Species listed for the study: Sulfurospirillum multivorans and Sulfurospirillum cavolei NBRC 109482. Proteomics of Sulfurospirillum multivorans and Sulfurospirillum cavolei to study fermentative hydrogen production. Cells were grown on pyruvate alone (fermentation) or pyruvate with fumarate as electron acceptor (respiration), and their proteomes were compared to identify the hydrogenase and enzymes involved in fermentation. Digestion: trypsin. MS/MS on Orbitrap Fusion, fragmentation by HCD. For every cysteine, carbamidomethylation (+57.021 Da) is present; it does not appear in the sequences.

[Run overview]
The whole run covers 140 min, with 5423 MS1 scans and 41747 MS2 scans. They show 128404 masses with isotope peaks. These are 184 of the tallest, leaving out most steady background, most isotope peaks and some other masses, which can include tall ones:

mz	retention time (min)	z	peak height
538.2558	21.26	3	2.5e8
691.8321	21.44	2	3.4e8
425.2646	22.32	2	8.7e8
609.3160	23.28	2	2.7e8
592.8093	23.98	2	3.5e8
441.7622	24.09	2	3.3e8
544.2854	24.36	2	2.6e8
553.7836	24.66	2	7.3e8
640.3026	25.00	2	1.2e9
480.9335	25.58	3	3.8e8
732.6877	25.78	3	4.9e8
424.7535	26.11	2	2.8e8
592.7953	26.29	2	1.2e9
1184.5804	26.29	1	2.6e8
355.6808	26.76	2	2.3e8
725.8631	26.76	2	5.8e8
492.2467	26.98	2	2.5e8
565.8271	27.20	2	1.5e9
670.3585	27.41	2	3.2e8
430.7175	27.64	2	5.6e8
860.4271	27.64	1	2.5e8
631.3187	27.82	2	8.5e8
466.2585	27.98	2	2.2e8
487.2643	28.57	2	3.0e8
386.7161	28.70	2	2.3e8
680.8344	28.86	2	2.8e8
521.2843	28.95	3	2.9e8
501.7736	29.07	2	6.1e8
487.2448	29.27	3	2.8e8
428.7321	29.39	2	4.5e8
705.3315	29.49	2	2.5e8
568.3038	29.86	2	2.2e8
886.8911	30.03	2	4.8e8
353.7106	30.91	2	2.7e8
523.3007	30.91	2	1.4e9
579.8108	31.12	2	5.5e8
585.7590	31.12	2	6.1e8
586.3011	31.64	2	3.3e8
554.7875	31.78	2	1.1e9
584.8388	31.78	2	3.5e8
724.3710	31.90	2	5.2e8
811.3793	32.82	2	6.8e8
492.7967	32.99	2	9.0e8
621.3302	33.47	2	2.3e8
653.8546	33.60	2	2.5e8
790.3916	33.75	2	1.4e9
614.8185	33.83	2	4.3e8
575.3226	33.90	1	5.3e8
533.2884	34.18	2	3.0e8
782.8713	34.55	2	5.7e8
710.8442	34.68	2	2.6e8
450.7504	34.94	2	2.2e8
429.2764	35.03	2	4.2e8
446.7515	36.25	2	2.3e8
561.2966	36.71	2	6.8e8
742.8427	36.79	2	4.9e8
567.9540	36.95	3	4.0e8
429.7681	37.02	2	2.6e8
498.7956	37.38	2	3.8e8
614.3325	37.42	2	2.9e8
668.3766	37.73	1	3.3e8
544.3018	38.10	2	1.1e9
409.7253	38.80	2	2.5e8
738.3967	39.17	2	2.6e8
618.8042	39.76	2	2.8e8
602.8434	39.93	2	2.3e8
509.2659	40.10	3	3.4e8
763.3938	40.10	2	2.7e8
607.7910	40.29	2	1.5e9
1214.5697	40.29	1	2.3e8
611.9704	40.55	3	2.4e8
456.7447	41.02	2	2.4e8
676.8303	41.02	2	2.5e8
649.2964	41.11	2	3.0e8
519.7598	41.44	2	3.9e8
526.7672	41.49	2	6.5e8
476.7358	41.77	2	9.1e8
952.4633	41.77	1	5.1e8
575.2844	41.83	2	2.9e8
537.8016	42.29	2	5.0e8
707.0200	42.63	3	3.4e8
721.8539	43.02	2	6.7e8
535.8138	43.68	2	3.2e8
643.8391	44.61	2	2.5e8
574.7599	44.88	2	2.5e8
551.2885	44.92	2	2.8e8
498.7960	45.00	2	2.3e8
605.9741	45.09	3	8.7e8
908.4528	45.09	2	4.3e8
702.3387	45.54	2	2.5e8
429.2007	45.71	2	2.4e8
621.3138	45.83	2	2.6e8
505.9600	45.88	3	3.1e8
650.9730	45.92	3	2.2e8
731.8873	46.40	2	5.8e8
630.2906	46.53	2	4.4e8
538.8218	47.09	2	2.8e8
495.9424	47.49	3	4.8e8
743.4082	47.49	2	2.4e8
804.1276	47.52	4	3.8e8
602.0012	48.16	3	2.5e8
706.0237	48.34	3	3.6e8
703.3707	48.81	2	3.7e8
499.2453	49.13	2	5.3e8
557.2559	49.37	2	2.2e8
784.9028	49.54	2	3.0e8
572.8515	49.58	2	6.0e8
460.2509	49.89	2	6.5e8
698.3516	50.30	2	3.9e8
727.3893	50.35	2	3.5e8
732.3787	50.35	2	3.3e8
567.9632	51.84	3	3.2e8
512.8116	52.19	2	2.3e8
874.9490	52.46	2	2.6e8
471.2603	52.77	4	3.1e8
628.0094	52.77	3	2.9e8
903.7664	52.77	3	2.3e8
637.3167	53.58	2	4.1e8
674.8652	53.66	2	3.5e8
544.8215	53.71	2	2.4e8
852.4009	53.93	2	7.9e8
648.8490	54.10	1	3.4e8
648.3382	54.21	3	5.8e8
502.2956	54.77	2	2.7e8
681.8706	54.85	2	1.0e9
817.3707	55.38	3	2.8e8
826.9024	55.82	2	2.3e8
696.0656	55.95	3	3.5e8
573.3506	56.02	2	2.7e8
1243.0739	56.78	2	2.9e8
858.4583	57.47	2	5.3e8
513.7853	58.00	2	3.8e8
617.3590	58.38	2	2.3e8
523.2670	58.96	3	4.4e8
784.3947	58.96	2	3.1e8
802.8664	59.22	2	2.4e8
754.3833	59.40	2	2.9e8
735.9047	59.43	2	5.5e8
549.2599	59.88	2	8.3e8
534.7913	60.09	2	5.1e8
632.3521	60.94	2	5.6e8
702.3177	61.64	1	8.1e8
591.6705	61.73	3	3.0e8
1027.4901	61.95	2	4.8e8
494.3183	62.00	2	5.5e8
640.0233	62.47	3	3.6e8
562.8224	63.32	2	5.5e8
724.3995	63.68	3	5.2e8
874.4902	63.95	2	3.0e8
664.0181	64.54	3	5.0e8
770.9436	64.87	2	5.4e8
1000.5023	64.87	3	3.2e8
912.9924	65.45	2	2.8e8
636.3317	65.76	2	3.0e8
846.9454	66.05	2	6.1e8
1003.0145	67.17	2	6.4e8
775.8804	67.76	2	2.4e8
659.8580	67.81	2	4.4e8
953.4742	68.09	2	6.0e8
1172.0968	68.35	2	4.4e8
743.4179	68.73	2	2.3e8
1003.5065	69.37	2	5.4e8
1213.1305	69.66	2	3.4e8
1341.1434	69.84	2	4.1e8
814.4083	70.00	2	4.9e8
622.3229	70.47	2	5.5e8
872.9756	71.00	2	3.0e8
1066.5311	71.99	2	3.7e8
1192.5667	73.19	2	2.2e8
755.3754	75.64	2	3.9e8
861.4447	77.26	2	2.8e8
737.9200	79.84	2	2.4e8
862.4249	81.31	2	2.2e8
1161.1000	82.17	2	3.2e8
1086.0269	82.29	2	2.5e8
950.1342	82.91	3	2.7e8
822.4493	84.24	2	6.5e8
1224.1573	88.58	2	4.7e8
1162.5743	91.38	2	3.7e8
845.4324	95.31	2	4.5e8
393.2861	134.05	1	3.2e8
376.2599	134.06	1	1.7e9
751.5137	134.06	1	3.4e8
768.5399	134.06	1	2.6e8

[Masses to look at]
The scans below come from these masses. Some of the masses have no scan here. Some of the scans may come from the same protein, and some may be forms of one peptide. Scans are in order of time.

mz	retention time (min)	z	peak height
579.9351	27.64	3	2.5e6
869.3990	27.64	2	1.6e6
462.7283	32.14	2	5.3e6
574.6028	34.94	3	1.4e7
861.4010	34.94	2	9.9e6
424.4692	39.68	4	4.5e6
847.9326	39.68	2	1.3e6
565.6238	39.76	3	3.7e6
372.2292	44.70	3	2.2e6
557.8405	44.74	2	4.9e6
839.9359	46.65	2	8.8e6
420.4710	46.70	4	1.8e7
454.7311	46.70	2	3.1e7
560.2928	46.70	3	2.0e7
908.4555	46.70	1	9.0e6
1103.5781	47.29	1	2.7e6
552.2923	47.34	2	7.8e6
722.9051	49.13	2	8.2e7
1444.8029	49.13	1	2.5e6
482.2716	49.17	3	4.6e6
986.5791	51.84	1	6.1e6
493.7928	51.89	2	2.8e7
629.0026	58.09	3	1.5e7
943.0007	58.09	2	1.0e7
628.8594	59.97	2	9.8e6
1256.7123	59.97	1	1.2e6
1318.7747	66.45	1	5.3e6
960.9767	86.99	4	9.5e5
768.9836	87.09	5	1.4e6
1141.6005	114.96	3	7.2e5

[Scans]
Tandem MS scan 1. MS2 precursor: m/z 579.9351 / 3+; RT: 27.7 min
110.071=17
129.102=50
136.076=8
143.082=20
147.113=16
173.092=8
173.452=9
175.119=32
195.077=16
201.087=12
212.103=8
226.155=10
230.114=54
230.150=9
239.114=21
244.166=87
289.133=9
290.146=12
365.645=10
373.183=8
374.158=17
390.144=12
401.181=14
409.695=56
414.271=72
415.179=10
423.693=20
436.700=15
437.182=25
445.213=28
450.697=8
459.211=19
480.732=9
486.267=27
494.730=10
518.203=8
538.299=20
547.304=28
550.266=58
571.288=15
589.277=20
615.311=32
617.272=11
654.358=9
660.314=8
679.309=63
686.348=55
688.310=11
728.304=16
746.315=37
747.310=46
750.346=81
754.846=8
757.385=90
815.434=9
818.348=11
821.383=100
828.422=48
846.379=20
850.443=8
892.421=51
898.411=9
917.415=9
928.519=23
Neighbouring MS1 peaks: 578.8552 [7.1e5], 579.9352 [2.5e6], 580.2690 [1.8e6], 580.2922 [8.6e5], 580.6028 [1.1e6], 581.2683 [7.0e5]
Peak identities:
y(1) +R 175.119
y(2) +D 290.146
y(3) +M(ox) 437.182
y(4) +L 550.266
y(5) +E 679.309
y(6) +A 750.346
y(7) +A 821.383
y(8) +A 892.421
y(13)²⁺ 754.846
b(2) +TQ 230.114
b(3) +C 390.144
b(6) +KDN 747.310
b(6)²⁺ 374.158
b(7) +V 846.379
b(7)²⁺ 423.693
b(8) +A 917.415
b(8)²⁺ 459.211
b(9)²⁺ +A 494.730
y(3)-CH4SO 373.183
y(4)-CH4SO 486.267
y(5)-CH4SO 615.311
y(6)-CH4SO 686.348
y(7)-CH4SO 757.385
y(8)-CH4SO 828.422
b(2)-H2O 212.103
b(6)-NH3²⁺ 365.645
b(7)-NH3²⁺ 415.179
b(8)-NH3²⁺ 450.697
AA internal 143.082
AE-CO internal 173.092
AE internal 201.087
CK internal 289.133
CKDN internal 518.203
Rank 1: TQCKDNVAAAELM(ox)DR
Certainty: 0.99

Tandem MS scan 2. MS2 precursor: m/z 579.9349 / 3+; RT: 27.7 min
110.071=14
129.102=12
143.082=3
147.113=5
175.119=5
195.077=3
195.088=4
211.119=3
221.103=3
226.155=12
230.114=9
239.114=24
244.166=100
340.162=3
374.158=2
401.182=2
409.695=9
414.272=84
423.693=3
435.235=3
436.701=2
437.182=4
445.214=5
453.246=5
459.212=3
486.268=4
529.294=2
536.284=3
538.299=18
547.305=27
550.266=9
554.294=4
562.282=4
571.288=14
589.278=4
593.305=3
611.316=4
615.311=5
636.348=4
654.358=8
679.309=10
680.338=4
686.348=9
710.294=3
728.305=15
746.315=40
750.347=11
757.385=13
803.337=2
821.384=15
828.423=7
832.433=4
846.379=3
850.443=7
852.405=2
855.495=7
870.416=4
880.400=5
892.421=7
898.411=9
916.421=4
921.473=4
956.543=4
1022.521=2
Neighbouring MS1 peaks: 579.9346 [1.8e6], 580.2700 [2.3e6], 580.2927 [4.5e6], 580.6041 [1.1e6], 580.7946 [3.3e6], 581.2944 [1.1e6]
The same precursor as scan 1 and at about the same time. Shared peaks include that scan's b(8)²⁺, y(1), y(3), y(4), y(5), y(6), y(7) and y(8).
Peak identities:
y(1) +R 175.119
y(3) +M(ox)D 437.182
y(4) +L 550.266
y(5) +E 679.309
y(5)²⁺ 340.162
y(6) +A 750.347
y(7) +A 821.384
y(8) +A 892.421
b(2) +TQ 230.114
b(6)²⁺ 374.158
b(7) +V 846.379
b(7)²⁺ 423.693
b(8)²⁺ +A 459.212
y(4)-CH4SO 486.268
y(5)-CH4SO 615.311
y(6)-CH4SO 686.348
y(7)-CH4SO 757.385
y(8)-CH4SO 828.423
Rank 1: TQCKDNVAAAELM(ox)DR
Certainty: 0.90

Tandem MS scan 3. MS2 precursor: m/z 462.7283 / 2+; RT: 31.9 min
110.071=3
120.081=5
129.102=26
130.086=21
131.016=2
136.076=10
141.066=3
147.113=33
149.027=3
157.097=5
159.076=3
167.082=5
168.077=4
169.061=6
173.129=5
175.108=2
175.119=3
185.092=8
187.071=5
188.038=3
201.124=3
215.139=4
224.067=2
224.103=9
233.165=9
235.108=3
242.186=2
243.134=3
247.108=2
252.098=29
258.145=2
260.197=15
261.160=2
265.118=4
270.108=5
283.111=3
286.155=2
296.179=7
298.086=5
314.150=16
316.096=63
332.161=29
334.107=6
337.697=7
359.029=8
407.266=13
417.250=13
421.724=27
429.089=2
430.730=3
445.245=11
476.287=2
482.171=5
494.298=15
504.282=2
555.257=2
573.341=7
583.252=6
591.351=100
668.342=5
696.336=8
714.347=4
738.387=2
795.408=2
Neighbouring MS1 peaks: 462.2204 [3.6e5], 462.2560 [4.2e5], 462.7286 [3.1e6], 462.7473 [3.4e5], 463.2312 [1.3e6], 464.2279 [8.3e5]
Peak identities:
y(1) +K 147.113
y(2) +L 260.197
y(3) +F 407.266
y(4) +S 494.298
y(5) +P 591.351
y(5)²⁺ 296.179
y(6) +M(ox) 738.387
y(7) +G 795.408
b(2) +EG 187.071
b(3) +M(ox) 334.107
y(1)-H2O 129.102
y(1)-NH3 130.086
y(2)-H2O 242.186
y(4)-H2O 476.287
y(5)-H2O 573.341
b(2)-H2O 169.061
b(3)-CH4SO 270.108
b(3)-H2O 316.096
b(7)-CH4SO 714.347
a(2) 159.076
prec-CH4SO²⁺ 430.730
PS-CO internal 157.097
PS-H2O internal 167.082
PS internal 185.092
FL-CO internal 233.165
SF internal 235.108
FL internal 261.160
PSF-H2O internal 314.150
PSF internal 332.161
PSFL internal 445.245
imm(F) 120.081
Rank 1: EGM(ox)PSFLK
Certainty: 0.99

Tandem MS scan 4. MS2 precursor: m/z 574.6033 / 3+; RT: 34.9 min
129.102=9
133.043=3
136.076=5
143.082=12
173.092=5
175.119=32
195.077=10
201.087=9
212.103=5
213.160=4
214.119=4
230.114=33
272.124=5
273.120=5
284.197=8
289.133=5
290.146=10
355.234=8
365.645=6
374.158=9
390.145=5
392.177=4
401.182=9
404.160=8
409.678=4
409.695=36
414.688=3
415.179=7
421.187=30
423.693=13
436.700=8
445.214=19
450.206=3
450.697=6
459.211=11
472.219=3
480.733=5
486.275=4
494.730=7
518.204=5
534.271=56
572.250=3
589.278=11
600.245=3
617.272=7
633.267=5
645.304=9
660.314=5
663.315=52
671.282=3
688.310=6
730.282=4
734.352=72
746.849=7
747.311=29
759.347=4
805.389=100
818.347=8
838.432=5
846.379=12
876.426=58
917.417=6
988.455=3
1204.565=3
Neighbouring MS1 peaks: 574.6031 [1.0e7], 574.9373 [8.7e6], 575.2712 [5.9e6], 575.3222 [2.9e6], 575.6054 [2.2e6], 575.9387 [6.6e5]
Compared with scan 2, this peptide measures about 15.99 Da lighter. Recurring here: scan 2's b(2), b(6)²⁺, b(7), b(7)²⁺, b(8)²⁺ and y(1). Moved by the same mass: that scan's y(3) to 421.187, y(4) to 534.271, y(5) to 663.315, y(6) to 734.352, y(7) to 805.389.
Peak identities:
y(1) +R 175.119
y(2) +D 290.146
y(3) +M 421.187
y(4) +L 534.271
y(5) +E 663.315
y(6) +A 734.352
y(7) +A 805.389
y(8) +A 876.426
y(11) +DNV 1204.565
y(13)²⁺ +CK 746.849
b(2) +TQ 230.114
b(3) +C 390.145
b(5) +KD 633.267
b(6) +N 747.311
b(6)²⁺ 374.158
b(7) +V 846.379
b(7)²⁺ 423.693
b(8) +A 917.417
b(8)²⁺ 459.211
b(9) +A 988.455
b(9)²⁺ 494.730
y(2)-NH3 273.120
y(3)-NH3 404.160
y(5)-H2O 645.304
b(2)-H2O 212.103
b(6)-NH3 730.282
b(6)-NH3²⁺ 365.645
b(7)-H2O²⁺ 414.688
b(7)-NH3²⁺ 415.179
b(8)-H2O²⁺ 450.206
b(8)-NH3²⁺ 450.697
AA internal 143.082
AE-CO internal 173.092
AE internal 201.087
NV internal 214.119
AAE internal 272.124
CK internal 289.133
AELM internal 445.214
CKDN internal 518.204
imm(C(cam)) 133.043
Rank 1: TQCKDNVAAAELMDR
Certainty: 0.99

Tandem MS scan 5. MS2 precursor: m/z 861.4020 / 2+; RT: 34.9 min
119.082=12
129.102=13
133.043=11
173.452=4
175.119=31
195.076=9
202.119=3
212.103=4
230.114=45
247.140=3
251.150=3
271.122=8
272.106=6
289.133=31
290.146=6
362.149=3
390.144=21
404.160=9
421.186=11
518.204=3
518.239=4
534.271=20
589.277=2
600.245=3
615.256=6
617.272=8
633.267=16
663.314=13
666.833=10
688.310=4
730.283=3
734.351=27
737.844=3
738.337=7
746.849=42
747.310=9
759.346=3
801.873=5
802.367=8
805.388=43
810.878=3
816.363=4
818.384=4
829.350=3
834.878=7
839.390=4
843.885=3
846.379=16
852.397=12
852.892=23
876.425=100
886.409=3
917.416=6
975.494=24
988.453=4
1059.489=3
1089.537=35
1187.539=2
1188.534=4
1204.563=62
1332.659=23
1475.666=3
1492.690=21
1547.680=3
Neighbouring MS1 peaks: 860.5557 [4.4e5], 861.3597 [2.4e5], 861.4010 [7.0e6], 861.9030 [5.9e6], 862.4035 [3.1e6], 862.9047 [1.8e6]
Same neutral mass as scan 4, in a different charge state and at about the same time. Recurring here: scan 4's y(3), y(4), y(5), y(6), y(7), y(8), y(11) and y(13)²⁺.
Peak identities:
y(1) +R 175.119
y(2) +D 290.146
y(3) +M 421.186
y(4) +L 534.271
y(5) +E 663.314
y(6) +A 734.351
y(7) +A 805.388
y(8) +A 876.425
y(9) +V 975.494
y(10) +N 1089.537
y(11) +D 1204.563
y(12) +K 1332.659
y(12)²⁺ 666.833
y(13) +C 1492.690
y(13)²⁺ 746.849
y(14)²⁺ +Q 810.878
b(2) +TQ 230.114
b(3) +C 390.144
b(4) +K 518.239
b(5) +D 633.267
b(6) +N 747.310
b(7) +V 846.379
b(8) +A 917.416
b(9) +A 988.453
b(10) +A 1059.489
b(11) +E 1188.534
b(14) +LMD 1547.680
y(3)-NH3 404.160
y(11)-NH3 1187.539
y(13)-NH3 1475.666
y(13)-H2O²⁺ 737.844
y(13)-NH3²⁺ 738.337
y(14)-H2O²⁺ 801.873
y(14)-NH3²⁺ 802.367
b(2)-H2O 212.103
b(5)-H2O 615.256
b(6)-NH3 730.283
b(7)-NH3 829.350
a(2) 202.119
a(3) 362.149
a(7) 818.384
prec-H2O²⁺ 852.397
prec-NH3²⁺ 852.892
CK internal 289.133
CKDN internal 518.204
imm(C(cam)) 133.043
Rank 1: TQCKDNVAAAELMDR
Certainty: 0.99

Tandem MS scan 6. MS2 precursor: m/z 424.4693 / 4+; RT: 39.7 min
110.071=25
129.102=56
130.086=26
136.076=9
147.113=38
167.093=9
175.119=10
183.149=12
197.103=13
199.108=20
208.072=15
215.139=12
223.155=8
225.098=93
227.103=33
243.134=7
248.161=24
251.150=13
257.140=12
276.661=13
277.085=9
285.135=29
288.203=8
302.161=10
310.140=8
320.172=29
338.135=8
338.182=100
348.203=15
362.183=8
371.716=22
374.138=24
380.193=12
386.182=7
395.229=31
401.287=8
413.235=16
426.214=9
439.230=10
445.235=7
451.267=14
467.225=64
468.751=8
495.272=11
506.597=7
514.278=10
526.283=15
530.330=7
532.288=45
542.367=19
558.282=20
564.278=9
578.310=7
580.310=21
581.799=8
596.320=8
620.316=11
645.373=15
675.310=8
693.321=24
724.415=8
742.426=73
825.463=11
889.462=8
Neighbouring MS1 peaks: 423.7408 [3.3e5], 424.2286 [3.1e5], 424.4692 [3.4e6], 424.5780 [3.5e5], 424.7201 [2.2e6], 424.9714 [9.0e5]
Peak identities:
y(1) +K 147.113
y(2) +T 248.161
y(3) +F 395.229
y(4) +H 532.288
y(5) +L 645.373
y(6) +P 742.426
y(6)²⁺ 371.716
y(7) +M(ox) 889.462
y(7)²⁺ 445.235
y(9)²⁺ +PE 558.282
b(3) +LSH 338.182
b(4) +I 451.267
b(5) +E 580.310
y(1)-H2O 129.102
y(1)-NH3 130.086
y(4)-H2O 514.278
y(6)-H2O 724.415
y(7)-CH4SO 825.463
y(7)-CH4SO²⁺ 413.235
y(9)-CH4SO²⁺ 526.283
b(3)-H2O 320.172
SH-CO internal 197.103
EP-CO internal 199.108
IE-CO internal 215.139
HI-CO internal 223.155
SH internal 225.098
EP internal 227.103
IE internal 243.134
HI internal 251.150
HF-CO internal 257.140
EM(ox) internal 277.085
HF internal 285.135
PLH internal 348.203
HIE-H2O internal 362.183
PEM(ox) internal 374.138
HIE internal 380.193
HFT internal 386.182
SHIE internal 467.225
PLHF internal 495.272
PLHFT internal 596.320
imm(H) 110.071
Rank 1: LSHIEPEM(ox)PLHFTK
Certainty: 0.99

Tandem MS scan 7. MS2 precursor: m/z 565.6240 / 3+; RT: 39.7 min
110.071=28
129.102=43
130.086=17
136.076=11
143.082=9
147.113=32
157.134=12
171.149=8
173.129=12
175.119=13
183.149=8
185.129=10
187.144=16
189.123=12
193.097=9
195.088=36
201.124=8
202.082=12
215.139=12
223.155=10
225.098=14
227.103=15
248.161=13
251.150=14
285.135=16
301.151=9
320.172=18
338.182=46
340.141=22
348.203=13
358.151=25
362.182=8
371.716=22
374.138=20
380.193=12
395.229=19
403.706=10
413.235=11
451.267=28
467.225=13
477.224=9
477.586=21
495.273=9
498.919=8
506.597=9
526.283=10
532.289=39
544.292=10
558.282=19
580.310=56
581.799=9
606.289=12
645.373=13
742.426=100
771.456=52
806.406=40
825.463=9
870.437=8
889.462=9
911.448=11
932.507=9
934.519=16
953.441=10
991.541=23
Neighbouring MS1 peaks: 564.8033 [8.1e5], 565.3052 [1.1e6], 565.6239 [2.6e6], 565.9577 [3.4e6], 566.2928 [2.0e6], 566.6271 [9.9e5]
Same neutral mass as scan 6, in a different charge state and at about the same time. Recurring here: that scan's y(2), y(3), y(4), y(5), y(6), y(6)²⁺, y(7) and y(9)²⁺.
Peak identities:
y(1) +K 147.113
y(2) +T 248.161
y(3) +F 395.229
y(4) +H 532.289
y(5) +L 645.373
y(6) +P 742.426
y(6)²⁺ 371.716
y(7) +M(ox) 889.462
y(9)²⁺ +PE 558.282
y(12)³⁺ +HIE 498.919
b(2) +LS 201.124
b(3) +H 338.182
b(4) +I 451.267
b(5) +E 580.310
b(7) +PE 806.406
b(7)²⁺ 403.706
b(8) +M(ox) 953.441
b(8)²⁺ 477.224
y(1)-H2O 129.102
y(1)-NH3 130.086
y(7)-CH4SO 825.463
y(9)-CH4SO²⁺ 526.283
b(3)-H2O 320.172
a(2) 173.129
prec-CH4SO³⁺ 544.292
HI-CO internal 223.155
SH internal 225.098
EP internal 227.103
HI internal 251.150
HF internal 285.135
PLH internal 348.203
HIE-H2O internal 362.182
PEM(ox) internal 374.138
HIE internal 380.193
SHIE internal 467.225
PLHF internal 495.273
imm(H) 110.071
Rank 1: LSHIEPEM(ox)PLHFTK
Certainty: 0.99

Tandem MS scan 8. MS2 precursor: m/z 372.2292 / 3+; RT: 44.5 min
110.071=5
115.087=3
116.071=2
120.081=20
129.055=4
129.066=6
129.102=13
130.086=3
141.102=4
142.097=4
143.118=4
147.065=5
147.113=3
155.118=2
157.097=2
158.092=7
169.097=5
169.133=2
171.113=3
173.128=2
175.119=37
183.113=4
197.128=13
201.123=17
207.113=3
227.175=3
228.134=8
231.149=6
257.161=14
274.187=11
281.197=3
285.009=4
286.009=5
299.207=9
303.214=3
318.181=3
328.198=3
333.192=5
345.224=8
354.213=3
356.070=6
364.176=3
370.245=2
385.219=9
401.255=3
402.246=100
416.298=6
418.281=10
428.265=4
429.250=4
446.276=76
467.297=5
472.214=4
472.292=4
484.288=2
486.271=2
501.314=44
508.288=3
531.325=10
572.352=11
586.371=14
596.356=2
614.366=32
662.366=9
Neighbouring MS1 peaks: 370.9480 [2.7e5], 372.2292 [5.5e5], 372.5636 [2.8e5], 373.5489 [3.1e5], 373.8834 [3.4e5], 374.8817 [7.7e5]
Peak identities:
y(1) +R 175.119
y(2) +V 274.187
y(3) +A 345.224
y(4) +G 402.246
y(5) +V 501.314
y(6) +A 572.352
b(3) +KGL 299.207
b(4) +F 446.276
b(6) +PA 614.366
y(1)-NH3 158.092
y(2)-NH3 257.161
y(3)-NH3 328.198
y(4)-NH3 385.219
y(5)-NH3 484.288
b(2)-NH3 169.097
b(3)-H2O 281.197
b(3)-H2O²⁺ 141.102
b(4)-H2O 428.265
b(4)-NH3 429.250
b(6)-H2O 596.356
a(4) 418.281
a(6) 586.371
GA internal 129.066
VG-CO internal 129.102
GL-CO internal 143.118
VG internal 157.097
GL internal 171.113
AVG internal 228.134
GLF internal 318.181
imm(F) 120.081
Rank 1: KGLFPAVGAVR
Certainty: 0.99

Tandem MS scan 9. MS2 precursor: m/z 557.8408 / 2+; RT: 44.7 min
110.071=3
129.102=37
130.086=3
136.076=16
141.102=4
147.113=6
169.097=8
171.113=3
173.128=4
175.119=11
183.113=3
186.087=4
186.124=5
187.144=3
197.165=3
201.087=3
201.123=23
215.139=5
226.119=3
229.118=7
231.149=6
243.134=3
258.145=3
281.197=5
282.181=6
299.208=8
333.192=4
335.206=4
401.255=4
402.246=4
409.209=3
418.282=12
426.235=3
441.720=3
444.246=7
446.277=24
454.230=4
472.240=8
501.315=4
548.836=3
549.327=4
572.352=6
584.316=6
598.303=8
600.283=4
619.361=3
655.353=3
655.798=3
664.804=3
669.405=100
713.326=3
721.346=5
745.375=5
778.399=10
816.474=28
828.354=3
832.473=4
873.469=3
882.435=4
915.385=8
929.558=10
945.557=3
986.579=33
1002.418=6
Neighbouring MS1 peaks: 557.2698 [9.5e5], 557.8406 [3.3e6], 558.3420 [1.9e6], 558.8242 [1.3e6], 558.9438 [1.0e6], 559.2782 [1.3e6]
Same neutral mass as scan 8, at another charge and at about the same time. The peaks in common include that scan's b(3), b(4), y(1), y(4), y(5) and y(6).
Peak identities:
y(1) +R 175.119
y(4) +GAV 402.246
y(5) +V 501.315
y(6) +A 572.352
y(7) +P 669.405
y(7)²⁺ 335.206
y(8) +F 816.474
y(9) +L 929.558
y(10) +G 986.579
b(2) +KG 186.124
b(3) +L 299.208
b(4) +F 446.277
b(2)-NH3 169.097
b(3)-H2O 281.197
b(3)-NH3 282.181
a(4) 418.282
prec-H2O²⁺ 548.836
prec-NH3²⁺ 549.327
GL internal 171.113
Rank 1: KGLFPAVGAVR
Certainty: 0.99

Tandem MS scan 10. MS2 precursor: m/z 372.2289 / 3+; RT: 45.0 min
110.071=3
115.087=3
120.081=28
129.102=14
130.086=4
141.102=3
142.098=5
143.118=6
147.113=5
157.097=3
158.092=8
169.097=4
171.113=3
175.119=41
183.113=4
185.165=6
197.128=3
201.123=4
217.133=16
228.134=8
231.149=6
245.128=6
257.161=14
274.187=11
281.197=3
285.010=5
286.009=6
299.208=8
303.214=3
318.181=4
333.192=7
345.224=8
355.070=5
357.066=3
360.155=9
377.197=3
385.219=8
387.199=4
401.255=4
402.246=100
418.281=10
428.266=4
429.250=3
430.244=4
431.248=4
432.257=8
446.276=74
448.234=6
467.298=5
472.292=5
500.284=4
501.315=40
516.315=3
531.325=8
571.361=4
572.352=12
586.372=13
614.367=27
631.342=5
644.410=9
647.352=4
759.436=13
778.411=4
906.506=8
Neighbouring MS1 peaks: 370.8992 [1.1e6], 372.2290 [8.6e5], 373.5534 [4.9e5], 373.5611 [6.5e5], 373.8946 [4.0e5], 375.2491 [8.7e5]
The same precursor as scan 8 and at about the same time. The peaks in common include that scan's b(4), b(6), y(1), y(2), y(3), y(4), y(5) and y(6).
Peak identities:
y(1) +R 175.119
y(2) +V 274.187
y(3) +A 345.224
y(4) +G 402.246
y(5) +V 501.315
y(6) +A 572.352
b(3) +KGL 299.208
b(4) +F 446.276
b(6) +PA 614.367
y(1)-NH3 158.092
y(2)-NH3 257.161
y(4)-NH3 385.219
b(2)-NH3 169.097
b(3)-H2O 281.197
b(3)-H2O²⁺ 141.102
b(4)-H2O 428.266
b(4)-NH3 429.250
a(4) 418.281
a(6) 586.372
VG-CO internal 129.102
GL-CO internal 143.118
VG internal 157.097
GL internal 171.113
FP-CO internal 217.133
AVG internal 228.134
FP internal 245.128
GLF internal 318.181
imm(F) 120.081
Rank 1: KGLFPAVGAVR
Certainty: 0.99
Likely interfering peptide: LPFDIVERK (3+, m/z 372.89): y(1) 147.113, y(2) 303.214, y(3) 432.257, y(4) 531.325, y(5) 644.410, y(6) 759.436, y(7) 906.506

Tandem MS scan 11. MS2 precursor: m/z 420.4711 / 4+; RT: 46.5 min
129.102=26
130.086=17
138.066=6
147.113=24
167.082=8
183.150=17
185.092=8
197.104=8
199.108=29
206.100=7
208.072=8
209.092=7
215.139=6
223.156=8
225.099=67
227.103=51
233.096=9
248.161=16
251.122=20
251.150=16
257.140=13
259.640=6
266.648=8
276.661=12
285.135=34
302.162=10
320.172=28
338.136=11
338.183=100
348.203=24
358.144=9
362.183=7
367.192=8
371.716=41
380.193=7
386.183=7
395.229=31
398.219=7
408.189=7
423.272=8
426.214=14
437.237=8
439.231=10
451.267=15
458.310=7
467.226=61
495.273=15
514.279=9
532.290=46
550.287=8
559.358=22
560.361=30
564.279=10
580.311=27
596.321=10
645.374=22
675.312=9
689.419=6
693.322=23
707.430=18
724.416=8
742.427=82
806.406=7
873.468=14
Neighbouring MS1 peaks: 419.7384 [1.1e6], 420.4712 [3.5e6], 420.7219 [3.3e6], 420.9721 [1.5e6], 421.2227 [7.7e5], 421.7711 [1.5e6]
Against scan 6, this peptide measures about 15.99 Da lighter. Recurring here: scan 6's b(5), y(1), y(2), y(3), y(4), y(5), y(6) and y(6)²⁺. Moved by the same mass, divided by the ion's charge: scan 6's y(7) to 873.468, y(7)²⁺ to 437.237, y(9)²⁺ to 550.287.
Peak identities:
y(1) +K 147.113
y(2) +T 248.161
y(3) +F 395.229
y(4) +H 532.290
y(4)²⁺ 266.648
y(5) +L 645.374
y(6) +P 742.427
y(6)²⁺ 371.716
y(7) +M 873.468
y(7)²⁺ 437.237
y(9)²⁺ +PE 550.287
y(9)³⁺ 367.192
b(3) +LSH 338.183
b(4) +I 451.267
b(5) +E 580.311
b(7) +PE 806.406
y(1)-H2O 129.102
y(1)-NH3 130.086
y(4)-H2O 514.279
y(6)-H2O 724.416
b(3)-H2O 320.172
a(4) 423.272
SH-CO internal 197.104
EP-CO internal 199.108
EP-H2O internal 209.092
HI-CO internal 223.156
SH internal 225.099
EP internal 227.103
HI internal 251.150
HF-CO internal 257.140
HF internal 285.135
PLH internal 348.203
PEM internal 358.144
HIE-H2O internal 362.183
HIE internal 380.193
HFT internal 386.183
LHF internal 398.219
SHIE internal 467.226
PLHF internal 495.273
PLHFT internal 596.321
Rank 1: LSHIEPEMPLHFTK
Certainty: 0.99

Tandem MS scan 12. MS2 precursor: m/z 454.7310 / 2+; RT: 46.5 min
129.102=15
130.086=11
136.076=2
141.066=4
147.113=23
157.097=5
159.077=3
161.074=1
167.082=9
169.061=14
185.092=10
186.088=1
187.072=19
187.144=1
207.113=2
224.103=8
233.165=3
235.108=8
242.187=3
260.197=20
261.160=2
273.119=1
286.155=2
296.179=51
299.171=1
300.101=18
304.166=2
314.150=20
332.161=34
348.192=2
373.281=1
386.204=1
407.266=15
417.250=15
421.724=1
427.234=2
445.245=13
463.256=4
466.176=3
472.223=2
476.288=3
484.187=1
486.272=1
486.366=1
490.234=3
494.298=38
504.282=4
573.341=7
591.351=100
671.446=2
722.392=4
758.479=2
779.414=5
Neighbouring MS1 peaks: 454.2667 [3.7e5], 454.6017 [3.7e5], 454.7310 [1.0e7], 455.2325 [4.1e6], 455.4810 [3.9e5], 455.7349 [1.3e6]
Relative to scan 3, this peptide measures about 15.99 Da lighter. Shared peaks include that scan's b(2), y(1), y(2), y(3), y(4), y(5) and y(5)²⁺. Shifted by that mass: scan 3's y(6) to 722.392, y(7) to 779.414.
Peak identities:
y(1) +K 147.113
y(2) +L 260.197
y(3) +F 407.266
y(4) +S 494.298
y(5) +P 591.351
y(5)²⁺ 296.179
y(6) +M 722.392
y(7) +G 779.414
b(2) +EG 187.072
y(1)-H2O 129.102
y(1)-NH3 130.086
y(2)-H2O 242.187
y(4)-H2O 476.288
y(5)-H2O 573.341
b(2)-H2O 169.061
b(3)-H2O 300.101
b(5)-H2O 484.187
a(2) 159.077
PS-CO internal 157.097
PS-H2O internal 167.082
PS internal 185.092
SF-CO internal 207.113
FL-CO internal 233.165
SF internal 235.108
FL internal 261.160
PSF-H2O internal 314.150
PSF internal 332.161
SFL internal 348.192
PSFL internal 445.245
Rank 1: EGMPSFLK
Certainty: 0.99
Likely interfering peptide: KMETLSGQLLLK (3+, m/z 454.27): y(3) 373.281, y(4) 486.366, b(4) 490.234, y(6) 671.446, y(7) 758.479

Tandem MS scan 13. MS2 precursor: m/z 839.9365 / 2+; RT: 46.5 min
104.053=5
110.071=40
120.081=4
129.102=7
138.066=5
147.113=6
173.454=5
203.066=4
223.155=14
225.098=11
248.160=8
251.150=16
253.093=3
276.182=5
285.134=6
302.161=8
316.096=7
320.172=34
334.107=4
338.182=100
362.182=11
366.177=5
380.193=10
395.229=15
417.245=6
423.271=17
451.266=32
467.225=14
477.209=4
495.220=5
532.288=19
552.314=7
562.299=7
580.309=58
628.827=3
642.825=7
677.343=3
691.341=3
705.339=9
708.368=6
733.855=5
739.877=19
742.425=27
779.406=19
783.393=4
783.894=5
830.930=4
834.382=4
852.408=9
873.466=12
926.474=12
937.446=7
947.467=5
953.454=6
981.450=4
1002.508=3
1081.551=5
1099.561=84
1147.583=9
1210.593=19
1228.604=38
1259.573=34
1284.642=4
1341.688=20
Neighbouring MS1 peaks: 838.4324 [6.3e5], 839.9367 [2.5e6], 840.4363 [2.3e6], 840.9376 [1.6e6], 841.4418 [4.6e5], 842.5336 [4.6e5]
Same neutral mass as scan 11, in a different charge state and at about the same time. Shared peaks include that scan's b(4), b(5), y(1), y(2), y(3), y(4), y(6) and y(7).
Peak identities:
y(1) +K 147.113
y(2) +T 248.160
y(3) +F 395.229
y(4) +H 532.288
y(6) +PL 742.425
y(7) +M 873.466
y(8) +E 1002.508
y(9) +P 1099.561
y(10) +E 1228.604
y(11) +I 1341.688
y(12)²⁺ +H 739.877
y(13)²⁺ +S 783.393
b(3) +LSH 338.182
b(4) +I 451.266
b(5) +E 580.309
b(8) +PEM 937.446
b(10) +PL 1147.583
b(11) +H 1284.642
b(11)²⁺ 642.825
y(1)-H2O 129.102
y(9)-H2O 1081.551
y(10)-H2O 1210.593
b(3)-H2O 320.172
b(5)-H2O 562.299
a(4) 423.271
a(5) 552.314
prec-H2O²⁺ 830.930
HI-CO internal 223.155
SH internal 225.098
HI internal 251.150
HF internal 285.134
HIE-H2O internal 362.182
HIE internal 380.193
SHIE internal 467.225
PEMPLH internal 705.339
imm(M) 104.053
imm(H) 110.071
imm(F) 120.081
y(13)²⁺+i 783.894
Rank 1: LSHIEPEMPLHFTK
Certainty: 0.99

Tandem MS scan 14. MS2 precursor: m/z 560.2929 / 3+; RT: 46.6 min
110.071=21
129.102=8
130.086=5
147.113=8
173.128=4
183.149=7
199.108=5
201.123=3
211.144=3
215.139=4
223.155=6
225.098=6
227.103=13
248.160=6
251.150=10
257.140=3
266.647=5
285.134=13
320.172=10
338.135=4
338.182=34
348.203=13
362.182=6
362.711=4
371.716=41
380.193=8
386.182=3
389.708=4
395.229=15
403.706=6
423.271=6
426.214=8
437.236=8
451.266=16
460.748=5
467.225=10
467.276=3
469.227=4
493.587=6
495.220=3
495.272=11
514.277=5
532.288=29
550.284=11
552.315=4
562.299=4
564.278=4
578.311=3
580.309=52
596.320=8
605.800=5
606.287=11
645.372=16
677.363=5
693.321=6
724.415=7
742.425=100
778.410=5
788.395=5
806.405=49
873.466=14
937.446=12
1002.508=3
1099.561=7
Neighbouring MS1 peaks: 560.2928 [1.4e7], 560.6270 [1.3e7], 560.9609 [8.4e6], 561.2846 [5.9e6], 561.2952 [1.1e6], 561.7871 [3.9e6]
The same neutral mass as scan 13, in a different charge state and at about the same time. The peaks in common include scan 13's y(1), y(2), y(3), y(4), y(6), y(7), y(8) and y(9).
Peak identities:
y(1) +K 147.113
y(2) +T 248.160
y(3) +F 395.229
y(4) +H 532.288
y(4)²⁺ 266.647
y(5) +L 645.372
y(6) +P 742.425
y(6)²⁺ 371.716
y(7) +M 873.466
y(7)²⁺ 437.236
y(8) +E 1002.508
y(9) +P 1099.561
y(9)²⁺ 550.284
y(12)³⁺ +HIE 493.587
b(2) +LS 201.123
b(3) +H 338.182
b(4) +I 451.266
b(5) +E 580.309
b(6) +P 677.363
b(7) +E 806.405
b(7)²⁺ 403.706
b(8) +M 937.446
b(8)²⁺ 469.227
y(1)-H2O 129.102
y(1)-NH3 130.086
y(4)-H2O 514.277
y(6)-H2O 724.415
y(6)-H2O²⁺ 362.711
y(10)-H2O²⁺ 605.800
y(10)-NH3²⁺ 606.287
b(3)-H2O 320.172
b(5)-H2O 562.299
b(7)-H2O 788.395
a(2) 173.128
a(4) 423.271
a(5) 552.315
a(7) 778.410
PL-CO internal 183.149
EP-CO internal 199.108
PL internal 211.144
HI-CO internal 223.155
SH internal 225.098
EP internal 227.103
HI internal 251.150
HF-CO internal 257.140
HF internal 285.134
PLH internal 348.203
HIE-H2O internal 362.182
HIE internal 380.193
HFT internal 386.182
SHIE internal 467.225
PLHF internal 495.272
PLHFT internal 596.320
imm(H) 110.071
Rank 1: LSHIEPEMPLHFTK
Certainty: 0.99

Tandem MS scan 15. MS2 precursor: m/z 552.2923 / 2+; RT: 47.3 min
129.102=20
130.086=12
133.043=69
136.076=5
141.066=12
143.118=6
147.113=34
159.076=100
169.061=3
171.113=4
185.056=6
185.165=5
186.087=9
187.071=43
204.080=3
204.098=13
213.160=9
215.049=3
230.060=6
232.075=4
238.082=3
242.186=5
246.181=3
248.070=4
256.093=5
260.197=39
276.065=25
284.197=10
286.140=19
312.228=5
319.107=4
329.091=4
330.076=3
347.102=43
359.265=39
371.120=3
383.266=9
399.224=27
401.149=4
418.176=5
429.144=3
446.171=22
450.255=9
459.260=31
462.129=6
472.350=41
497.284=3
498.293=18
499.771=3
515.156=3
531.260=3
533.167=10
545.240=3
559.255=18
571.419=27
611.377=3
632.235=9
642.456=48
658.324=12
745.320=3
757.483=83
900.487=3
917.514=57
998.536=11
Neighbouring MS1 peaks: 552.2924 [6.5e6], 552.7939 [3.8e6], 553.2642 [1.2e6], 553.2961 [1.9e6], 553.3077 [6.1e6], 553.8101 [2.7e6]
Peak identities:
y(1) +K 147.113
y(2) +L 260.197
y(3) +V 359.265
y(4) +I 472.350
y(5) +V 571.419
y(6) +A 642.456
y(7) +D 757.483
y(8) +C 917.514
y(8)²⁺ 459.260
b(2) +DA 187.071
b(3) +C 347.102
b(4) +D 462.129
b(5) +A 533.167
b(6) +V 632.235
b(7) +I 745.320
y(1)-H2O 129.102
y(1)-NH3 130.086
y(2)-H2O 242.186
y(8)-NH3 900.487
y(8)-H2O²⁺ 450.255
b(2)-H2O 169.061
b(3)-H2O 329.091
b(5)-H2O 515.156
a(2) 159.076
a(3) 319.107
AV-CO internal 143.118
AV internal 171.113
VI-CO internal 185.165
AC-CO internal 204.080
VI internal 213.160
AC internal 232.075
CD-CO internal 248.070
CD internal 276.065
AVI internal 284.197
DAV internal 286.140
VIV internal 312.228
AVIV internal 383.266
DAVI internal 399.224
CDAV internal 446.171
imm(C(cam)) 133.043
Rank 1: DACDAVIVLK
Certainty: 0.99

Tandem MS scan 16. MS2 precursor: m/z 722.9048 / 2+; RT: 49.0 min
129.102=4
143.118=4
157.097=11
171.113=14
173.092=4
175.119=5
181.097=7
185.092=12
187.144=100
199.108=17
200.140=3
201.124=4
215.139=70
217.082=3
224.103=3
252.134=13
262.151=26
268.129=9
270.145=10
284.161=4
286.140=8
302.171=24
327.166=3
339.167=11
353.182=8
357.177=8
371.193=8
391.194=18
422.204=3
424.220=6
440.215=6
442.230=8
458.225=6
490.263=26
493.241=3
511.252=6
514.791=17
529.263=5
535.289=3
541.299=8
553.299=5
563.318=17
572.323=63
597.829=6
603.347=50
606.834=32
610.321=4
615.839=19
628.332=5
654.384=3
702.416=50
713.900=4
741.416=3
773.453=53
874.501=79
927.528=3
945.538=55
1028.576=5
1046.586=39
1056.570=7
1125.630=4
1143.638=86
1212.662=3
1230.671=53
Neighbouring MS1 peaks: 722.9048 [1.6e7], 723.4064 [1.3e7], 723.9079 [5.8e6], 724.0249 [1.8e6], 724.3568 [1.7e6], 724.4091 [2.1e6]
Peak identities:
y(1) +R 175.119
y(2) +S 262.151
y(3) +E 391.194
y(4) +V 490.263
y(5) +L 603.347
y(6) +V 702.416
y(7) +A 773.453
y(8) +T 874.501
y(9) +A 945.538
y(10) +T 1046.586
y(11) +P 1143.638
y(11)²⁺ 572.323
y(12) +S 1230.671
y(12)²⁺ 615.839
b(2) +TL 215.139
b(3) +S 302.171
y(9)-H2O 927.528
y(10)-H2O 1028.576
y(10)-H2O²⁺ 514.791
y(11)-H2O 1125.630
y(11)-H2O²⁺ 563.318
y(12)-H2O 1212.662
y(12)-H2O²⁺ 606.834
b(3)-H2O 284.161
b(6)-H2O 553.299
a(2) 187.144
prec-H2O²⁺ 713.900
AV-CO internal 143.118
SP-CO internal 157.097
AV internal 171.113
TA internal 173.092
PT-H2O internal 181.097
SP internal 185.092
PT internal 199.108
LS internal 201.124
ES internal 217.082
PTA-H2O internal 252.134
SPT-H2O internal 268.129
PTA internal 270.145
SPT internal 286.140
SPTA internal 357.177
PTAT internal 371.193
PTATA internal 442.230
PTATAV internal 541.299
Rank 1: TLSPTATAVLVESR
Certainty: 0.99

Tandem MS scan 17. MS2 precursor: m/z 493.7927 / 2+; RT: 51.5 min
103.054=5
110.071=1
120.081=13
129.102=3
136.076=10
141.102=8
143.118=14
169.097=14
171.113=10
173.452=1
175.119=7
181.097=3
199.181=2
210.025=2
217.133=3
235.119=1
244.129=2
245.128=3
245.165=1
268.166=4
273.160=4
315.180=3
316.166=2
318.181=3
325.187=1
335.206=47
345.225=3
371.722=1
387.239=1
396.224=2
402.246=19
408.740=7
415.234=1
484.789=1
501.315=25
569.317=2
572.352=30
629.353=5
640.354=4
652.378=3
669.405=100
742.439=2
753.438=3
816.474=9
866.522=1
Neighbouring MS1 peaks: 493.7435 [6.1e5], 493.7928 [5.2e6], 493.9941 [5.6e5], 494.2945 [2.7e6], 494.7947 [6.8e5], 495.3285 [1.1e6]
Against scan 10, this peptide measures about 128.09 Da lighter. Shared peaks include that scan's y(1), y(3), y(4), y(5) and y(6). Moved by the same mass: scan 10's b(3) to 171.113 (b(2) here), b(4) to 318.181 (b(3) here).
Peak identities:
y(1) +R 175.119
y(3) +AV 345.225
y(4) +G 402.246
y(5) +V 501.315
y(6) +A 572.352
y(7) +P 669.405
y(7)²⁺ 335.206
y(8) +F 816.474
y(8)²⁺ 408.740
b(2) +GL 171.113
b(3) +F 318.181
b(4) +P 415.234
y(7)-NH3 652.378
a(2) 143.118
a(4) 387.239
prec-H2O²⁺ 484.789
PA-CO internal 141.102
PA internal 169.097
FP-CO internal 217.133
FP internal 245.128
PAV internal 268.166
FPA internal 316.166
PAVG internal 325.187
PAVGA internal 396.224
imm(F) 120.081
Rank 1: GLFPAVGAVR
Certainty: 0.99

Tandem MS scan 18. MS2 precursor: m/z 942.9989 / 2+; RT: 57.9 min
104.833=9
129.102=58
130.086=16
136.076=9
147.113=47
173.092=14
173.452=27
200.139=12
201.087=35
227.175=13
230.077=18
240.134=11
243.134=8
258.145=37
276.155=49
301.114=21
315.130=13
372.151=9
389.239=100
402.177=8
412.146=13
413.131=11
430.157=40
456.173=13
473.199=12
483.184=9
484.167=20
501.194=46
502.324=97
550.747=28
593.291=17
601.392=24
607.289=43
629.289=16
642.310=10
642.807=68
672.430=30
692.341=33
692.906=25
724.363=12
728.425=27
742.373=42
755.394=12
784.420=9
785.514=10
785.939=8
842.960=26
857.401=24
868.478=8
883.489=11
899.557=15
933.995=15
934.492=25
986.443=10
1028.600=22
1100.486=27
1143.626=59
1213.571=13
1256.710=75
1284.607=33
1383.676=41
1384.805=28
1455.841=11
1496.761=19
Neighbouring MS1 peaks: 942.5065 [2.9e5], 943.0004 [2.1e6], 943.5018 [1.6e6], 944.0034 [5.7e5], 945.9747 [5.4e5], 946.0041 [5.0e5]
Peak identities:
y(1) +K 147.113
y(2) +E 276.155
y(3) +L 389.239
y(4) +I 502.324
y(5) +V 601.392
y(6) +A 672.430
y(7) +I 785.514
y(8) +N 899.557
y(9) +E 1028.600
y(10) +D 1143.626
y(11) +L 1256.710
y(12) +K 1384.805
y(12)²⁺ 692.906
y(13) +A 1455.841
y(13)²⁺ 728.425
y(14)²⁺ +D 785.939
y(15)²⁺ +N 842.960
b(2) +AE 201.087
b(3) +N 315.130
b(4) +D 430.157
b(5) +A 501.194
b(6) +K 629.289
b(7) +L 742.373
b(8) +D 857.401
b(9) +E 986.443
b(10) +N 1100.486
b(10)²⁺ 550.747
b(11) +I 1213.571
b(11)²⁺ 607.289
b(12) +A 1284.607
b(12)²⁺ 642.807
b(13) +V 1383.676
b(13)²⁺ 692.341
b(14) +I 1496.761
y(1)-H2O 129.102
y(1)-NH3 130.086
y(2)-H2O 258.145
b(4)-H2O 412.146
b(4)-NH3 413.131
b(5)-H2O 483.184
b(5)-NH3 484.167
b(7)-H2O 724.363
a(2) 173.092
a(5) 473.199
prec-H2O²⁺ 933.995
prec-NH3²⁺ 934.492
AK internal 200.139
IL internal 227.175
ND internal 230.077
LE internal 243.134
NDA internal 301.114
Rank 1: AENDAKLDENIAVILEK
Certainty: 0.99

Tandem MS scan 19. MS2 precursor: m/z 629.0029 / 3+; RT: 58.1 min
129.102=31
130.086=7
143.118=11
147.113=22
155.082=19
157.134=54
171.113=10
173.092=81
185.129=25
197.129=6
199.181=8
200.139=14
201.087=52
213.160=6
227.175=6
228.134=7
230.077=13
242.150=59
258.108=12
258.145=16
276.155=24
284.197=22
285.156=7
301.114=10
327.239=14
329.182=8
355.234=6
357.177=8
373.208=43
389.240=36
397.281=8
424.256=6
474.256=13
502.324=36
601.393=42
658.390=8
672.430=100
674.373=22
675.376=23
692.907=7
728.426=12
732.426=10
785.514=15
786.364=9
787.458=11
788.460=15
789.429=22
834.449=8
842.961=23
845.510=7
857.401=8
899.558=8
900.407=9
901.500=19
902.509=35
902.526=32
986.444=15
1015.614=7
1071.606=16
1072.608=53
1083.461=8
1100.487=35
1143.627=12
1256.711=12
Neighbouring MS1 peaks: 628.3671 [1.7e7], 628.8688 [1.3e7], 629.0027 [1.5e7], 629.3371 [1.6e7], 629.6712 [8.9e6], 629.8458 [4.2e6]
Same neutral mass as scan 18, in a different charge state and at about the same time. The peaks in common include scan 18's y(6), y(7), y(8), y(10), y(11), y(12)²⁺, y(13)²⁺ and y(15)²⁺.
Peak identities:
y(1) +K 147.113
y(2) +E 276.155
y(3) +L 389.240
y(4) +I 502.324
y(5) +V 601.393
y(6) +A 672.430
y(7) +I 785.514
y(8) +N 899.558
y(10) +DE 1143.627
y(11) +L 1256.711
y(12)²⁺ +K 692.907
y(13)²⁺ +A 728.426
y(15)²⁺ +ND 842.961
b(2) +AE 201.087
b(8) 857.401
b(9) +E 986.444
b(10) +N 1100.487
y(1)-H2O 129.102
y(1)-NH3 130.086
y(2)-H2O 258.145
y(15)-NH3²⁺ 834.449
b(10)-NH3 1083.461
a(2) 173.092
AV-CO internal 143.118
IA-CO internal 157.134
AV internal 171.113
IA internal 185.129
IL-CO internal 199.181
AK internal 200.139
VI internal 213.160
IL internal 227.175
NI internal 228.134
ND internal 230.077
IAV internal 284.197
NDA internal 301.114
ENI internal 357.177
IAVI internal 397.281
Rank 1: AENDAKLDENIAVILEK
Certainty: 0.99
Likely interfering peptide: GALIGINSAILSK (2+, m/z 628.88): b(3) 242.150, b(4) 355.234, y(7) 732.426, y(8) 845.510, y(9) 902.526, y(10) 1015.614

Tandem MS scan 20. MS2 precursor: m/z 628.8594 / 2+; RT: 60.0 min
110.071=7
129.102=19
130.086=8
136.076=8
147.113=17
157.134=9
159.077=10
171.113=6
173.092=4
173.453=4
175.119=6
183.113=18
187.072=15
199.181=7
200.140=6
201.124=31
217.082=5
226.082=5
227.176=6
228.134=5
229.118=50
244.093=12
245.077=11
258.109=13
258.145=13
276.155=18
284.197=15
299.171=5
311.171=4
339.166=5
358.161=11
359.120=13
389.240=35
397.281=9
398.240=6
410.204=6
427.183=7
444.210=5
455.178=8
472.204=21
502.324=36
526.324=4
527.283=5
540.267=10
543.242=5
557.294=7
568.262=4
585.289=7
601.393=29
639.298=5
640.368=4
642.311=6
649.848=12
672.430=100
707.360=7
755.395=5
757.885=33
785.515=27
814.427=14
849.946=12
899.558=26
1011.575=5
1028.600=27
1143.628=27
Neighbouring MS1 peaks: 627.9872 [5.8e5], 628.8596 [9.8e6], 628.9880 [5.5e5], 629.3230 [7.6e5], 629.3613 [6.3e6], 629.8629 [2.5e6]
Compared with scan 18, this peptide measures about 628.28 Da lighter. Recurring here: scan 18's y(3), y(4), y(5), y(6), y(7), y(8), y(9) and y(10). Moved by the same mass: scan 18's b(8) to 229.118 (b(2) here), b(9) to 358.161 (b(3) here), b(10) to 472.204 (b(4) here), b(11) to 585.289 (b(5) here), b(13) to 755.395 (b(7) here).
Peak identities:
y(1) +K 147.113
y(2) +E 276.155
y(3) +L 389.240
y(4) +I 502.324
y(5) +V 601.393
y(6) +A 672.430
y(7) +I 785.515
y(8) +N 899.558
y(9) +E 1028.600
y(10) +D 1143.628
b(2) +LD 229.118
b(3) +E 358.161
b(4) +N 472.204
b(5) +I 585.289
b(7) +AV 755.395
y(1)-H2O 129.102
y(1)-NH3 130.086
y(2)-H2O 258.145
y(9)-NH3 1011.575
b(4)-NH3 455.178
b(5)-NH3 568.262
b(6)-NH3 639.298
a(2) 201.124
a(4) 444.210
a(5) 557.294
AV internal 171.113
IL-CO internal 199.181
NI-CO internal 200.140
DE-CO internal 217.082
EN-H2O internal 226.082
IL internal 227.176
NI internal 228.134
EN internal 244.093
DE internal 245.077
IAV internal 284.197
NIA internal 299.171
DEN internal 359.120
IAVI internal 397.281
NIAV internal 398.240
Rank 1: LDENIAVILEK
Certainty: 0.99

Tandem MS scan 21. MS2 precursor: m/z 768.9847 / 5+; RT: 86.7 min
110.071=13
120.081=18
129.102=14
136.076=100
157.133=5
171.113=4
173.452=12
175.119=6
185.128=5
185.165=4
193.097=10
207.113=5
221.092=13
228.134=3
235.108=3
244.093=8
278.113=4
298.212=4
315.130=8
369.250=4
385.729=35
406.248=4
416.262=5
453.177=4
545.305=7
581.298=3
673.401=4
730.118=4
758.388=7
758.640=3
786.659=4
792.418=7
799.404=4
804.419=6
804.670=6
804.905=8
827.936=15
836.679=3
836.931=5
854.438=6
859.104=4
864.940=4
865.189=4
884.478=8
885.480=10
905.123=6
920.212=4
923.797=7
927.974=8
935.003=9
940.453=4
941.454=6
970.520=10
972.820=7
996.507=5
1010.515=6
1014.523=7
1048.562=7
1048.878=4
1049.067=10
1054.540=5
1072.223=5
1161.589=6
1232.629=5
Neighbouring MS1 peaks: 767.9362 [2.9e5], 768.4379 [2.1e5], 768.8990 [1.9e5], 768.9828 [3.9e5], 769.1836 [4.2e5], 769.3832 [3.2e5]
Peak identities:
y(1) +R 175.119
y(3) +IQ 416.262
y(4) +E 545.305
y(5) +K 673.401
y(6)²⁺ +P 385.729
y(7) +D 885.480
y(8) +E 1014.523
y(9) +F 1161.589
y(9)²⁺ 581.298
y(10) +A 1232.629
y(13)²⁺ +FTQ 804.905
y(14)²⁺ +V 854.438
y(15)²⁺ +F 927.974
y(16)²⁺ +H 996.507
y(22)³⁺ 859.104
y(24)³⁺ +GH 923.797
y(25)³⁺ +F 972.820
y(26)³⁺ +I 1010.515
b(2) +YG 221.092
a(2) 193.097
AI-CO internal 157.133
AI internal 185.128
NL internal 228.134
NE internal 244.093
YN internal 278.113
AII internal 298.212
NEA internal 315.130
imm(H) 110.071
imm(F) 120.081
imm(Y) 136.076
Rank 1: YGYNEAIIFGHALDGNLHFVFTQAFEDPKEIQR via the M+1 peak
Certainty: 0.95

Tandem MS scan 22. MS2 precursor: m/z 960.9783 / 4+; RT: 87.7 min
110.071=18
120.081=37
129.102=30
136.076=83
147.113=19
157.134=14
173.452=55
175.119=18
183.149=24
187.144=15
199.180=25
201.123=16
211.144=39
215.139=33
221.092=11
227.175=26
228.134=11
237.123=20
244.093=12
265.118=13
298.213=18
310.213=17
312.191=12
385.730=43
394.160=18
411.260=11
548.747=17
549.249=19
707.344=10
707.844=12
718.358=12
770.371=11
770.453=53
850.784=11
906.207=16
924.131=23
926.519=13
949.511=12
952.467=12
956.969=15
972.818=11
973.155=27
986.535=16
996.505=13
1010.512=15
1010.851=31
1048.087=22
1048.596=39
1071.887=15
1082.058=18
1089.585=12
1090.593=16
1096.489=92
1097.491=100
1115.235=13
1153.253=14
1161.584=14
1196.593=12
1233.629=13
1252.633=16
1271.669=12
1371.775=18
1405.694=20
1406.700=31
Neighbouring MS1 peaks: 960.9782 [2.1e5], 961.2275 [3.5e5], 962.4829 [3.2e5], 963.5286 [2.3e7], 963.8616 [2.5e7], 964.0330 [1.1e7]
Peak identities:
y(1) +R 175.119
y(6) 770.453
y(6)²⁺ 385.730
y(9) +FED 1161.584
y(16)²⁺ 996.505
y(21)²⁺ 1252.633
y(25)³⁺ 972.818
y(26)³⁺ +I 1010.512
y(28)³⁺ +AI 1071.887
b(2) +YG 221.092
AII internal 298.213
imm(H) 110.071
imm(F) 120.081
imm(Y) 136.076
y(25)³⁺+i 973.155
y(26)³⁺+i 1010.851
Rank 1: YGYNEAIIFGHALDGNLHFVFTQAFEDPKEIQR via the M+1 peak
Certainty: 0.85

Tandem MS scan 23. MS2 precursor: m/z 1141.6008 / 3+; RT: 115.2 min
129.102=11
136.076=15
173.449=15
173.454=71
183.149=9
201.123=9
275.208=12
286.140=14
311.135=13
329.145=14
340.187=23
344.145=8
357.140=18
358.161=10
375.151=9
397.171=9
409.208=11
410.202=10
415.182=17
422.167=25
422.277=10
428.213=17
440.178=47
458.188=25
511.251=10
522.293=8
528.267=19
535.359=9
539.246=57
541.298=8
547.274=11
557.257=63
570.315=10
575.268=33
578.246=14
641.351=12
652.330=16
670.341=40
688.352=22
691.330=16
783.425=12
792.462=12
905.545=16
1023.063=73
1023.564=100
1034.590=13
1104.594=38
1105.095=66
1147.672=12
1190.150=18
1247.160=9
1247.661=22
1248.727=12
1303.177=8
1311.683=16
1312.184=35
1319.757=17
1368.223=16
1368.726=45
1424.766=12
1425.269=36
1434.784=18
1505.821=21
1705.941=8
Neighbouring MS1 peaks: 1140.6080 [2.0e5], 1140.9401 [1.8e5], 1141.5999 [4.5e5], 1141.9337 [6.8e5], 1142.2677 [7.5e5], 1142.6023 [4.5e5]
Peak identities:
y(2) +KK 275.208
y(3) +F 422.277
y(4) +L 535.359
y(6) +QE 792.462
y(7) +L 905.545
y(8) +E 1034.590
y(9) +L 1147.672
y(10) +T 1248.727
y(11) +A 1319.757
y(12) +D 1434.784
y(13) +A 1505.821
y(15) +SL 1705.941
y(18)²⁺ +PIE 1023.063
y(19)²⁺ +Y 1104.594
y(22)²⁺ +DVA 1247.160
y(23)²⁺ +E 1311.683
y(24)²⁺ +I 1368.223
y(25)²⁺ +I 1424.766
b(4) 375.151
b(6) +TV 575.268
b(7) +I 688.352
y(1)-H2O 129.102
y(23)-NH3²⁺ 1303.177
b(4)-H2O 357.140
b(5)-H2O 458.188
b(6)-H2O 557.257
b(7)-H2O 670.341
b(8)-H2O 783.425
a(6) 547.274
TV internal 201.123
DVA internal 286.140
PIE internal 340.187
EDV internal 344.145
IED internal 358.161
EDVA internal 415.182
imm(Y) 136.076
y(18)²⁺+i 1023.564
y(19)²⁺+i 1105.095
y(22)²⁺+i 1247.661
y(23)²⁺+i 1312.184
y(24)²⁺+i 1368.726
y(25)²⁺+i 1425.269
Rank 1: ESGTTVIIEDVAYPIESLADATLELQELFKK
Certainty: 0.99

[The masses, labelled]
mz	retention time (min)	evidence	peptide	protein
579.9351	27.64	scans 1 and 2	TQCKDNVAAAELM(ox)DR	D-lactate dehydrogenase (cytochrome) (A0AA86DYV9)
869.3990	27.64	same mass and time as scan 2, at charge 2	TQCKDNVAAAELM(ox)DR	D-lactate dehydrogenase (cytochrome) (A0AA86DYV9)
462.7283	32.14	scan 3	EGM(ox)PSFLK	D-lactate dehydrogenase (cytochrome) (A0AA86DYV9)
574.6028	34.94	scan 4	TQCKDNVAAAELMDR	D-lactate dehydrogenase (cytochrome) (A0AA86DYV9)
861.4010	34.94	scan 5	TQCKDNVAAAELMDR	D-lactate dehydrogenase (cytochrome) (A0AA86DYV9)
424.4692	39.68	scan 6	LSHIEPEM(ox)PLHFTK	D-lactate dehydrogenase (cytochrome) (A0AA86DYV9)
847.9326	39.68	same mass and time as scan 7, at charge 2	LSHIEPEM(ox)PLHFTK	D-lactate dehydrogenase (cytochrome) (A0AA86DYV9)
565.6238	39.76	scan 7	LSHIEPEM(ox)PLHFTK	D-lactate dehydrogenase (cytochrome) (A0AA86DYV9)
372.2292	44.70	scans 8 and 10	KGLFPAVGAVR	D-lactate dehydrogenase (cytochrome) (A0AA86DYV9)
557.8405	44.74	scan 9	KGLFPAVGAVR	D-lactate dehydrogenase (cytochrome) (A0AA86DYV9)
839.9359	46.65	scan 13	LSHIEPEMPLHFTK	D-lactate dehydrogenase (cytochrome) (A0AA86DYV9)
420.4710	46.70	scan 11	LSHIEPEMPLHFTK	D-lactate dehydrogenase (cytochrome) (A0AA86DYV9)
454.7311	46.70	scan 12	EGMPSFLK	D-lactate dehydrogenase (cytochrome) (A0AA86DYV9)
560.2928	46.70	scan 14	LSHIEPEMPLHFTK	D-lactate dehydrogenase (cytochrome) (A0AA86DYV9)
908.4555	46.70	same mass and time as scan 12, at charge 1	EGMPSFLK	D-lactate dehydrogenase (cytochrome) (A0AA86DYV9)
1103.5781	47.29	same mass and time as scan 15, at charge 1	DACDAVIVLK	D-lactate dehydrogenase (cytochrome) (A0AA86DYV9)
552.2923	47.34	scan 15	DACDAVIVLK	D-lactate dehydrogenase (cytochrome) (A0AA86DYV9)
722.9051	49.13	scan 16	TLSPTATAVLVESR	D-lactate dehydrogenase (cytochrome) (A0AA86DYV9)
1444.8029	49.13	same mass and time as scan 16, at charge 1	TLSPTATAVLVESR	D-lactate dehydrogenase (cytochrome) (A0AA86DYV9)
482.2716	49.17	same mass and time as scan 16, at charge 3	TLSPTATAVLVESR	D-lactate dehydrogenase (cytochrome) (A0AA86DYV9)
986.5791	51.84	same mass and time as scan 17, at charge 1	GLFPAVGAVR	D-lactate dehydrogenase (cytochrome) (A0AA86DYV9)
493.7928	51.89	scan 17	GLFPAVGAVR	D-lactate dehydrogenase (cytochrome) (A0AA86DYV9)
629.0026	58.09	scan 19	AENDAKLDENIAVILEK	D-lactate dehydrogenase (cytochrome) (A0AA86DYV9)
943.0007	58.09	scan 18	AENDAKLDENIAVILEK	D-lactate dehydrogenase (cytochrome) (A0AA86DYV9)
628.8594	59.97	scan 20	LDENIAVILEK	D-lactate dehydrogenase (cytochrome) (A0AA86DYV9)
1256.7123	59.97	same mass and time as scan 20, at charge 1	LDENIAVILEK	D-lactate dehydrogenase (cytochrome) (A0AA86DYV9)
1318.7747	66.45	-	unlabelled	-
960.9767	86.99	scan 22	YGYNEAIIFGHALDGNLHFVFTQAFEDPKEIQR via the M+1 peak	D-lactate dehydrogenase (cytochrome) (A0AA86DYV9)
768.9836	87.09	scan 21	YGYNEAIIFGHALDGNLHFVFTQAFEDPKEIQR via the M+1 peak	D-lactate dehydrogenase (cytochrome) (A0AA86DYV9)
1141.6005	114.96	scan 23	ESGTTVIIEDVAYPIESLADATLELQELFKK	D-lactate dehydrogenase (cytochrome) (A0AA86DYV9)

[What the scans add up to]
- Scans 1, 2, 3, 4, 5, 6, 7, 8, 9, 10, 11, 12, 13, 14, 15, 16, 17, 18, 19, 20, 21, 22 and 23: 11 peptides of D-lactate dehydrogenase (cytochrome) (SMUL_0787, A0AA86DYV9). These scans cover residues 284-308, 318-370 and 383-457 of its 941 residues.